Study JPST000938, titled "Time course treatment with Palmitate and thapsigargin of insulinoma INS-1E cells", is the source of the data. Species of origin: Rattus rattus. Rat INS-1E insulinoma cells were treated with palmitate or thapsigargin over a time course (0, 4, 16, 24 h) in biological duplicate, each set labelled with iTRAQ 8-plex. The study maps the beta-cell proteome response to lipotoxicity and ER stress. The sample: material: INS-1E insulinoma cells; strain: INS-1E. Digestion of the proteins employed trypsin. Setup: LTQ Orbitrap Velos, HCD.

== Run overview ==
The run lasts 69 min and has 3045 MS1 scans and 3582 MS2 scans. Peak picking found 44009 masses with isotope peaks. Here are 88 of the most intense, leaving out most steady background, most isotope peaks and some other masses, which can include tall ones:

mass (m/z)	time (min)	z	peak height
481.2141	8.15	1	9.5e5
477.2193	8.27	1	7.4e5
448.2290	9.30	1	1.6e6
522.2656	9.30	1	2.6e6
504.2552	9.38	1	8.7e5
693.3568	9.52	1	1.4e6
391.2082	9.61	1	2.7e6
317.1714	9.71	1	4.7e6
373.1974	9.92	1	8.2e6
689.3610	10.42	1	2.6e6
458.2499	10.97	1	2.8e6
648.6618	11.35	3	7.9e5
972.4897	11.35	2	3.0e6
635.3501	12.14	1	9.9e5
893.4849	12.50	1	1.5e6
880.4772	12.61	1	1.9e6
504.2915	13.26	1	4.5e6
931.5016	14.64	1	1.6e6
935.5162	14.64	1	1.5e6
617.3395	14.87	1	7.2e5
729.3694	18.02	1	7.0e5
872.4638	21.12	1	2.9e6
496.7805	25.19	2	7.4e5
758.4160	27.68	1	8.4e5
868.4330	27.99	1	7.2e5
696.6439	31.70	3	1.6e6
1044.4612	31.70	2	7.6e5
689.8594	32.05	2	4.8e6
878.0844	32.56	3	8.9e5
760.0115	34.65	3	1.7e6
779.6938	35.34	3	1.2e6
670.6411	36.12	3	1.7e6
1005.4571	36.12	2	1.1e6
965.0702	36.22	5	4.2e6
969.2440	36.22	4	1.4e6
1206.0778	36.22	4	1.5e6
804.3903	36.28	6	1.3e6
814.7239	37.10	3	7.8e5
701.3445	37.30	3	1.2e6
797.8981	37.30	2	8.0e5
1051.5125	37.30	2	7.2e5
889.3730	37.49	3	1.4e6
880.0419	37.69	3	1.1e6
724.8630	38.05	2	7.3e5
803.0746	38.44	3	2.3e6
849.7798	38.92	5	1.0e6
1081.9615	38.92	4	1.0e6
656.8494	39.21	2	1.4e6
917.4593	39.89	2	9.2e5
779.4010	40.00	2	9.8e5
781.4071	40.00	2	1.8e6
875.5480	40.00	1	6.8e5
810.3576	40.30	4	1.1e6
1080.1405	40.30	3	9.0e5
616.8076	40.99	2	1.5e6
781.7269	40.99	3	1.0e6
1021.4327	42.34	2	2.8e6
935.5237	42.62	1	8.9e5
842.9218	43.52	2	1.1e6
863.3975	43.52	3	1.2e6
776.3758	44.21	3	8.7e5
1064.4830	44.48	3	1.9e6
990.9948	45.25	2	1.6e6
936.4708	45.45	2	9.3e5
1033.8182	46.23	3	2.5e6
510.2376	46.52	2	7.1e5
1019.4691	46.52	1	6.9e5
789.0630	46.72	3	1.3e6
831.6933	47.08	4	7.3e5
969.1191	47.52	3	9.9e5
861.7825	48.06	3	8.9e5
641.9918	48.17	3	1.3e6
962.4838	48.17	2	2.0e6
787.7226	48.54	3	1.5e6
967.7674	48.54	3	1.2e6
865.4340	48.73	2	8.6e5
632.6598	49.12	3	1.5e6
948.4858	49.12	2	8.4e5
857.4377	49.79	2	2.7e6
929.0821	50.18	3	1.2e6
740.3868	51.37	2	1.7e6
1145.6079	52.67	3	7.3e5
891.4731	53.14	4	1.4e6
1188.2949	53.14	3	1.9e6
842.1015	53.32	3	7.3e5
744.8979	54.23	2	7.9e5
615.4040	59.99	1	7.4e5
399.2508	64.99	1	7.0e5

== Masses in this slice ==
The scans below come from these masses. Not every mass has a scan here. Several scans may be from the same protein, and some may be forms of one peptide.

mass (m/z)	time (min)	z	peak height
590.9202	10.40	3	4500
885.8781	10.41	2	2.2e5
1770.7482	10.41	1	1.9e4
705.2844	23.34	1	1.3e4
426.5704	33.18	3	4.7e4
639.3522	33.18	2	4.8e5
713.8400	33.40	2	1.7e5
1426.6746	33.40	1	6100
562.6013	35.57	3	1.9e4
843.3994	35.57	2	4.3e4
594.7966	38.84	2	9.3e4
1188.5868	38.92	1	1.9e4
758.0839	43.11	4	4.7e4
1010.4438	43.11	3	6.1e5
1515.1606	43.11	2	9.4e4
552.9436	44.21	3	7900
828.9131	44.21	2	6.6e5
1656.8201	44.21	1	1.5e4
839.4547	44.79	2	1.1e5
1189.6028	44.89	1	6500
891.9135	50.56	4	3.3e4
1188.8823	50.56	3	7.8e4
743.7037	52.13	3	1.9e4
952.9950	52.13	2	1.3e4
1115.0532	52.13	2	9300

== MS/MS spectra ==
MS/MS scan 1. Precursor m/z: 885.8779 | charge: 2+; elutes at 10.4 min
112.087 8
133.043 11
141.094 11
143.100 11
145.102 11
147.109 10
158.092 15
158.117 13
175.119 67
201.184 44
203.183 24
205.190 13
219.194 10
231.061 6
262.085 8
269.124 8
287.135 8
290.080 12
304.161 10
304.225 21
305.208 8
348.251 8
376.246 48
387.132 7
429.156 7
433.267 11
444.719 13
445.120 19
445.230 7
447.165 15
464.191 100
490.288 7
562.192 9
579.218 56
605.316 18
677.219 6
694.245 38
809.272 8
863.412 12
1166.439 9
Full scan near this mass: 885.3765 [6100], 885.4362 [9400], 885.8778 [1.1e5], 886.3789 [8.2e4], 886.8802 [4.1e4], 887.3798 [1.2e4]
Possible identities:
1. [iTRAQ8plex]-AGGDSGNVDDDC[Carbamidomethyl]ER - 0.99
Protein: Ubiquitin carboxyl-terminal hydrolase 47 (Usp47, A0A8I6A571, Rattus norvegicus)
Peak identities:
imm R-NH3: 112.09
imm C(cam): 133.04
y1-NH3: 158.09
y1: 175.12
int. DD: 231.06
int. C[Carbamidomethyl]E-CO: 262.09
y2-NH3: 287.14
int. C[Carbamidomethyl]E: 290.08
y2: 304.16
cleaved tag: 305.21
a1: 348.25
b1: 376.25
b2: 433.27
y3-NH3: 447.17
y3: 464.19
b3: 490.29
y4-NH3: 562.19
y4: 579.22
b4: 605.32
y5-NH3: 677.22
y5: 694.25
y6: 809.27
b7: 863.41
y10: 1166.44

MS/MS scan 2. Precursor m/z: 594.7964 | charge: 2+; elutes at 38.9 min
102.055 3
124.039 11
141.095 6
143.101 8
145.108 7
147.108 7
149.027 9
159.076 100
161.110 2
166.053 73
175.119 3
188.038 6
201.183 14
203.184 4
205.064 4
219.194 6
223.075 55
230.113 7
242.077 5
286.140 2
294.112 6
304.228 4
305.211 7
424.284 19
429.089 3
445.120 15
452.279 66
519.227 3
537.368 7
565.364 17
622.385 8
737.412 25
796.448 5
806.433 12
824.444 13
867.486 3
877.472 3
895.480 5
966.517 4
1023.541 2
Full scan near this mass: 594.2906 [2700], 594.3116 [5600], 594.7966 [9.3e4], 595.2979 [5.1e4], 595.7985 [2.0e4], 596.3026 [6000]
Possible identities:
1. [iTRAQ8plex]-FLGDSAAGM[Oxidation] - 0.99
Protein: Hypoxia up-regulated protein 1 (Hyou1, Q63617, Rattus norvegicus)
Peak identities:
y1-CH4SO: 102.06
y2-CH4SO: 159.08
y1: 166.05
y2-H2O: 205.06
y2: 223.08
y3-CH4SO: 230.11
int. LGD: 286.14
y3: 294.11
cleaved tag: 305.21
a1: 424.28
b1: 452.28
a2: 537.37
b2: 565.36
b3: 622.39
b4: 737.41
a5: 796.45
b5-H2O: 806.43
b5: 824.44
a6: 867.49
b6-H2O: 877.47
b6: 895.48
b7: 966.52
b8: 1023.54

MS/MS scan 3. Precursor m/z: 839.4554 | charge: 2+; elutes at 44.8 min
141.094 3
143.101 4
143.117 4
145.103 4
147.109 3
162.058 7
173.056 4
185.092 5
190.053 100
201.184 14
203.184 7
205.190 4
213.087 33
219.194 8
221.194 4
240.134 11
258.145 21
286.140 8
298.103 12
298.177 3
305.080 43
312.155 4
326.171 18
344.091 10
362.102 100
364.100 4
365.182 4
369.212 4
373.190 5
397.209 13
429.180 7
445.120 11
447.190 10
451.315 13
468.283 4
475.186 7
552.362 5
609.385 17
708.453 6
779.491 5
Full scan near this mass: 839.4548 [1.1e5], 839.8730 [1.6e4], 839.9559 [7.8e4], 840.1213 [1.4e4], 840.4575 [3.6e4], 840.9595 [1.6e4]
Possible identities:
1. [Acetyl]-M[Oxidation]DGIVPDIAVGTK[iTRAQ8plex] - 0.99
Protein: Polypyrimidine tract-binding protein 1 (Ptbp1, Q00438, Rattus norvegicus)
Peak identities:
a1: 162.06
int. DG: 173.06
int. PD-CO: 185.09
b1: 190.05
int. PD: 213.09
int. VGT-H2O: 240.13
int. VGT: 258.15
int. DGI: 286.14
b3-CH4SO: 298.10
b2: 305.08
int. VPD: 312.16
int. PDI: 326.17
b3-H2O: 344.09
b3: 362.10
int. PDIA: 397.21
a4: 447.19
y1: 451.32
b4: 475.19
y2: 552.36
y3: 609.39
y4: 708.45
y5: 779.49

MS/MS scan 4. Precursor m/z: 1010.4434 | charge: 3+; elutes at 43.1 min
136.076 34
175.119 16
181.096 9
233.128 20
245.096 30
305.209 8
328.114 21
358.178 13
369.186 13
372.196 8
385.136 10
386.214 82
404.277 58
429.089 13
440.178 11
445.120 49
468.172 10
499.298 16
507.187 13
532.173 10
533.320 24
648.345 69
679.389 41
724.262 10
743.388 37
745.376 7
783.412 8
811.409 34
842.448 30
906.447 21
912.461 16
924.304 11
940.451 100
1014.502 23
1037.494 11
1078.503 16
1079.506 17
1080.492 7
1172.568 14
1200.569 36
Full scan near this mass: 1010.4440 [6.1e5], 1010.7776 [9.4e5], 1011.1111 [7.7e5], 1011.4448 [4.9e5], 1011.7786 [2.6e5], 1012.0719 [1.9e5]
Possible identities:
1. [iTRAQ8plex]-VEDYEPYPDDGM[Oxidation]GYGDYPM[Oxidation]LPNR - 0.99
Protein: NADH dehydrogenase [ubiquinone] 1 beta subcomplex subunit 8, mitochondrial (Ndufb8, B2RYS8, Rattus norvegicus)
Peak identities:
imm Y: 136.08
y1: 175.12
int. PM[Oxidation]: 245.10
cleaved tag: 305.21
int. PDD: 328.11
int. PYP: 358.18
y3-NH3: 369.19
y6++: 372.20
int. PDDG: 385.14
y3: 386.21
b1: 404.28
y4: 499.30
int. PDDGM[Oxidation]: 532.17
b2: 533.32
b3: 648.35
y6-CH4SO: 679.39
y6: 743.39
a4: 783.41
b4: 811.41
y7-CH4SO: 842.45
y7: 906.45
a5: 912.46
b5: 940.45
y9-CH4SO: 1014.50
b6: 1037.49
y9: 1078.50
y9 M+1: 1079.51
y9 M+2: 1080.49
a7: 1172.57
b7: 1200.57

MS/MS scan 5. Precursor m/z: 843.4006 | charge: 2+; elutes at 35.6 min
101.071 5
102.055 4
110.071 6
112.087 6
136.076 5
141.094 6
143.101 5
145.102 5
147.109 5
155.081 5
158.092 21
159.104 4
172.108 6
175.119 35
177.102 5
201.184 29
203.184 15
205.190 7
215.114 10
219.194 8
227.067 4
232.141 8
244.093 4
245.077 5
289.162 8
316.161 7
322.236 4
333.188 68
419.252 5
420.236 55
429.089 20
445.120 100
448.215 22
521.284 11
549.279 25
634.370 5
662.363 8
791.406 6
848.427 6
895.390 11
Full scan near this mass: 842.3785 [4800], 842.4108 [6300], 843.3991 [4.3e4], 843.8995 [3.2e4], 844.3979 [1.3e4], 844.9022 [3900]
Possible identities:
1. [iTRAQ8plex]-DELEGFQDDTGR - 0.99
Protein: Formin homology 2 domain containing 3 (Fhod3, F1LRX2, Rattus norvegicus)
Peak identities:
imm Q: 101.07
imm E: 102.06
imm R-NH3: 112.09
y1-NH3: 158.09
y1: 175.12
y2-NH3: 215.11
y2: 232.14
int. QD: 244.09
y3-NH3: 316.16
y3: 333.19
b1: 420.24
y4: 448.22
a2: 521.28
b2: 549.28
a3: 634.37
b3: 662.36
b4: 791.41
b5: 848.43
y8: 895.39

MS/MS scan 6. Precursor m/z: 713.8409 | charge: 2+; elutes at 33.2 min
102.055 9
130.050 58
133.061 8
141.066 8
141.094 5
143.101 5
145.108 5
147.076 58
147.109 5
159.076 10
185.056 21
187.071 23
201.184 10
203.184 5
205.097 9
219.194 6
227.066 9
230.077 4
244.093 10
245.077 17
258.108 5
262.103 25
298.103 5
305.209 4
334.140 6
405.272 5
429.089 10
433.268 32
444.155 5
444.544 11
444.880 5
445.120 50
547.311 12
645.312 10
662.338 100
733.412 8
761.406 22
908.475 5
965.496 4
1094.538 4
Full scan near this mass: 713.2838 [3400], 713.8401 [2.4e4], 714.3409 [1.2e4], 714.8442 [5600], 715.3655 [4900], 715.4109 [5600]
Possible identities:
1. [iTRAQ8plex]-QNDVFGEADQ - 0.99
Protein: Rab GDP dissociation inhibitor alpha (Gdi1, P50398, Rattus norvegicus)
Peak identities:
imm E: 102.06
y1-NH3: 130.05
y1: 147.08
int. GE-CO: 159.08
int. GE: 187.07
int. FG: 205.10
int. ND: 230.08
y2-H2O: 244.09
y2-NH3: 245.08
int. GEA: 258.11
y2: 262.10
cleaved tag: 305.21
int. FGE: 334.14
a1: 405.27
b1: 433.27
b2: 547.31
b3-NH3: 645.31
b3: 662.34
a4: 733.41
b4: 761.41
b5: 908.48
b6: 965.50
b7: 1094.54

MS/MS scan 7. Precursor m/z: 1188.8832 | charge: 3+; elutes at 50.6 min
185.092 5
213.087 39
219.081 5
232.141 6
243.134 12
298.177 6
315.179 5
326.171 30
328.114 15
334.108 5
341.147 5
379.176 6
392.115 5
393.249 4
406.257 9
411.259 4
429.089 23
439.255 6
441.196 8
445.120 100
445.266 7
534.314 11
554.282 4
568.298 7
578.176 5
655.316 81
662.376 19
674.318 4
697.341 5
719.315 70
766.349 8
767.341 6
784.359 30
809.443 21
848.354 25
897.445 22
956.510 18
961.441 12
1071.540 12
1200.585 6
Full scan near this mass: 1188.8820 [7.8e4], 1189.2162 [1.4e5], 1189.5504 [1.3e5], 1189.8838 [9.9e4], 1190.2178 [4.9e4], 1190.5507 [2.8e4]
Possible identities:
1. [iTRAQ8plex]-TQQFFDEM[Oxidation]ADPDLLEESSSLLEPNEM[Oxidation]GR - 0.90
Protein: V-type proton ATPase 116 kDa subunit a 1 (Atp6v0a1, P25286, Rattus norvegicus)
Peak identities:
y2: 232.14
y3-CH4SO: 315.18
int. PDL: 326.17
int. DPD: 328.11
int. M[Oxidation]AD: 334.11
int. EPN: 341.15
y3: 379.18
int. DEM[Oxidation]: 392.12
b1: 406.26
int. PDLL: 439.26
int. DPDL: 441.20
b2: 534.31
int. PDLLE: 568.30
y6-CH4SO: 655.32
b3: 662.38
int. PDLLEE: 697.34
y6: 719.32
y7-CH4SO: 784.36
b4: 809.44
y7: 848.35
y8-CH4SO: 897.45
b5: 956.51
y8: 961.44
b6: 1071.54
b7: 1200.59

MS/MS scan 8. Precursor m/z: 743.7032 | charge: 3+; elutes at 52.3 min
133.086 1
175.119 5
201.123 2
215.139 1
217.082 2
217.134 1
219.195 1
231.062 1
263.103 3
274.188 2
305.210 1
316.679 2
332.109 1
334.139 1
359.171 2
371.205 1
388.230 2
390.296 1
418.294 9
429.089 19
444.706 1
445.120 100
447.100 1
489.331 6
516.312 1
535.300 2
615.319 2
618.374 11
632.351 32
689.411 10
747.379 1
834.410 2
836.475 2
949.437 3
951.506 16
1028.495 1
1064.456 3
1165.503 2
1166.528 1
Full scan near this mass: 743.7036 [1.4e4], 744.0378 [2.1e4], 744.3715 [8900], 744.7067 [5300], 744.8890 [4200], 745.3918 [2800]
Possible identities:
1. [iTRAQ8plex]-LAEAFDITDDSDPFNVR - 0.99
Protein: Nuclear transcription factor, X-box binding 1 (Nfx1, A0ABK0M1C8, Rattus norvegicus)
Peak identities:
y1: 175.12
int. IT: 215.14
int. TD: 217.08
int. DD: 231.06
int. FD: 263.10
y2: 274.19
cleaved tag: 305.21
y5++: 316.68
int. TDD: 332.11
int. AFD: 334.14
int. PFN: 359.17
y3-NH3: 371.21
y3: 388.23
a1: 390.30
b1: 418.29
b2: 489.33
y4: 535.30
y5-NH3: 615.32
b3: 618.37
y5: 632.35
b4: 689.41
y6: 747.38
y7: 834.41
b5: 836.48
y8: 949.44
b6: 951.51
y9: 1064.46
y10: 1165.50

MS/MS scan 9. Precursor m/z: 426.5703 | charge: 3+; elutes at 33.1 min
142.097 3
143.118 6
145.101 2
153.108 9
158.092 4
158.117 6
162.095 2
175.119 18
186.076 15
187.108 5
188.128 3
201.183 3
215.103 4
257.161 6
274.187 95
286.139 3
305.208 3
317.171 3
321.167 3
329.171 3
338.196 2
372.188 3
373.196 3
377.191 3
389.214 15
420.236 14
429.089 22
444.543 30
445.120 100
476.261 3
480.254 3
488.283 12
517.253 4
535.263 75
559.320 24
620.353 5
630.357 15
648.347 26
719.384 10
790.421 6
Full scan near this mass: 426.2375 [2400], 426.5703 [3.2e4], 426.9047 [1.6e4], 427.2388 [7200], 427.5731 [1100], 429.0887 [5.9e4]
Possible identities:
1. [iTRAQ8plex]-N[Deamidated]DLAAVDVR - 0.99
Protein: Nucleolin (Ncl, P13383, Rattus norvegicus)
Peak identities:
y1-NH3: 158.09
y1: 175.12
int. VD-CO: 187.11
int. VD: 215.10
y2-NH3: 257.16
y2: 274.19
int. AVD: 286.14
cleaved tag: 305.21
y3-NH3: 372.19
y3: 389.21
b1: 420.24
y4: 488.28
b2-H2O: 517.25
b2: 535.26
y5: 559.32
a3: 620.35
y6: 630.36
b3: 648.35
b4: 719.38
b5: 790.42

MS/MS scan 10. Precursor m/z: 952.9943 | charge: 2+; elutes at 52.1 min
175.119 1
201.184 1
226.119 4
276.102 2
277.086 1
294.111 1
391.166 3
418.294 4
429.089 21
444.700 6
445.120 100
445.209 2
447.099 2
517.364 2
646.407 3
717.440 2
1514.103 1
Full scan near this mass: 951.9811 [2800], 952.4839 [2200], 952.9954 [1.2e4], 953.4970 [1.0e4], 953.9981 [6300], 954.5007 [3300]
Possible identities:
1. [iTRAQ8plex]-LVEALESPLEEPQM[Oxidation] - 0.90
Protein: Chromosome alignment-maintaining phosphoprotein 1 (Champ1, A6IWF8, Rattus norvegicus)
Peak identities:
y2-H2O: 276.10
y2-NH3: 277.09
y2: 294.11
y3: 391.17
b1: 418.29
b2: 517.36
b3: 646.41
b4: 717.44

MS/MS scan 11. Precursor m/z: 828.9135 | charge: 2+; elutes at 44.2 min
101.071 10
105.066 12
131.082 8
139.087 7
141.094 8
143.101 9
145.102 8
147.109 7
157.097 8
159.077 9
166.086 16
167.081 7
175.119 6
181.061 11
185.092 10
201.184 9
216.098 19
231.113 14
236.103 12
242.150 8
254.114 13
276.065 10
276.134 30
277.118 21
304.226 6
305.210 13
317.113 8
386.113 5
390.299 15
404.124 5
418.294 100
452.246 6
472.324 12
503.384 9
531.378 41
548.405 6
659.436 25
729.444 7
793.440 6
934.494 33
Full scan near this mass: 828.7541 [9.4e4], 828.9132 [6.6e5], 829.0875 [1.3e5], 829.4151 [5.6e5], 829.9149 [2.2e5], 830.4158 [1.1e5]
Possible identities:
1. [iTRAQ8plex]-LLQC[Carbamidomethyl]DPSSASQF - 0.90
Protein: Neuron-specific calcium-binding protein hippocalcin (Hpca, P84076, Rattus norvegicus) (or a close relative)
Peak identities:
imm Q: 101.07
int. SA-CO: 131.08
int. PS-CO: 157.10
int. SA: 159.08
y1: 166.09
int. PS-H2O: 167.08
int. PS: 185.09
int. SQ: 216.10
int. LQ: 242.15
int. C[Carbamidomethyl]D: 276.07
y2-H2O: 276.13
y2-NH3: 277.12
cleaved tag: 305.21
a1: 390.30
int. QC[Carbamidomethyl]D: 404.12
b1: 418.29
a2: 503.38
b2: 531.38
b3: 659.44
b5: 934.49

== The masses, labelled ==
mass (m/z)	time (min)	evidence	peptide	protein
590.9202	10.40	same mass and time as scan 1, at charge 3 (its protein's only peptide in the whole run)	[iTRAQ8plex]-AGGDSGNVDDDC[Carbamidomethyl]ER	Usp47 (rests on one peptide)
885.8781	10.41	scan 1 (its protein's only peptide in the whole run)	[iTRAQ8plex]-AGGDSGNVDDDC[Carbamidomethyl]ER	Usp47 (rests on one peptide)
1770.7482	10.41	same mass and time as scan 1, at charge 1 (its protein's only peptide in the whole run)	[iTRAQ8plex]-AGGDSGNVDDDC[Carbamidomethyl]ER	Usp47 (rests on one peptide)
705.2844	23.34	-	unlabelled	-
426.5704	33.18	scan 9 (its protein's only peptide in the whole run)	[iTRAQ8plex]-N[Deamidated]DLAAVDVR	Ncl (rests on one peptide)
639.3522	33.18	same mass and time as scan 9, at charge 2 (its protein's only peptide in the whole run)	[iTRAQ8plex]-N[Deamidated]DLAAVDVR	Ncl (rests on one peptide)
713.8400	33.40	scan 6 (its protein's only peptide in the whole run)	[iTRAQ8plex]-QNDVFGEADQ	Gdi1 (rests on one peptide)
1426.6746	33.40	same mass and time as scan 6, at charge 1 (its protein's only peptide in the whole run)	[iTRAQ8plex]-QNDVFGEADQ	Gdi1 (rests on one peptide)
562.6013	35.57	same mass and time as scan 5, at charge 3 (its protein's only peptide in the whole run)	[iTRAQ8plex]-DELEGFQDDTGR	Fhod3 (rests on one peptide)
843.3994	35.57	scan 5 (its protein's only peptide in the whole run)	[iTRAQ8plex]-DELEGFQDDTGR	Fhod3 (rests on one peptide)
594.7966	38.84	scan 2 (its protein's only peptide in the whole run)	[iTRAQ8plex]-FLGDSAAGM[Oxidation]	Hyou1 (rests on one peptide)
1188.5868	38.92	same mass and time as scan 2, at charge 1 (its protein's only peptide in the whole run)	[iTRAQ8plex]-FLGDSAAGM[Oxidation]	Hyou1 (rests on one peptide)
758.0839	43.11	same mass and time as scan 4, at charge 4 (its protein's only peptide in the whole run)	[iTRAQ8plex]-VEDYEPYPDDGM[Oxidation]GYGDYPM[Oxidation]LPNR	Ndufb8 (rests on one peptide)
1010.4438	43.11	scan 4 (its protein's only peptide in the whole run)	[iTRAQ8plex]-VEDYEPYPDDGM[Oxidation]GYGDYPM[Oxidation]LPNR	Ndufb8 (rests on one peptide)
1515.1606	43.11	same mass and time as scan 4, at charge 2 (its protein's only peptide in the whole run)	[iTRAQ8plex]-VEDYEPYPDDGM[Oxidation]GYGDYPM[Oxidation]LPNR	Ndufb8 (rests on one peptide)
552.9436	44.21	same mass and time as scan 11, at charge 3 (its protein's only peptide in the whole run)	[iTRAQ8plex]-LLQC[Carbamidomethyl]DPSSASQF	Hpca (or a close relative) (rests on one peptide)
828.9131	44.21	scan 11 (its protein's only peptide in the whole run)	[iTRAQ8plex]-LLQC[Carbamidomethyl]DPSSASQF	Hpca (or a close relative) (rests on one peptide)
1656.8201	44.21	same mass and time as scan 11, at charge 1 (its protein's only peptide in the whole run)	[iTRAQ8plex]-LLQC[Carbamidomethyl]DPSSASQF	Hpca (or a close relative) (rests on one peptide)
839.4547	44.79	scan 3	[Acetyl]-M[Oxidation]DGIVPDIAVGTK[iTRAQ8plex]	Ptbp1
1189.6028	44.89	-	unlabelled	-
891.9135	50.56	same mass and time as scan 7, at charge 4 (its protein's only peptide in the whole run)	[iTRAQ8plex]-TQQFFDEM[Oxidation]ADPDLLEESSSLLEPNEM[Oxidation]GR	Atp6v0a1 (rests on one peptide)
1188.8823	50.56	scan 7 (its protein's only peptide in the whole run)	[iTRAQ8plex]-TQQFFDEM[Oxidation]ADPDLLEESSSLLEPNEM[Oxidation]GR	Atp6v0a1 (rests on one peptide)
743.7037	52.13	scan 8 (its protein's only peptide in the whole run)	[iTRAQ8plex]-LAEAFDITDDSDPFNVR	Nfx1 (rests on one peptide)
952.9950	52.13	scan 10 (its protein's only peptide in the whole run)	[iTRAQ8plex]-LVEALESPLEEPQM[Oxidation]	Champ1 (rests on one peptide)
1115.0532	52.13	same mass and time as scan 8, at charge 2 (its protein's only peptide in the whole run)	[iTRAQ8plex]-LAEAFDITDDSDPFNVR	Nfx1 (rests on one peptide)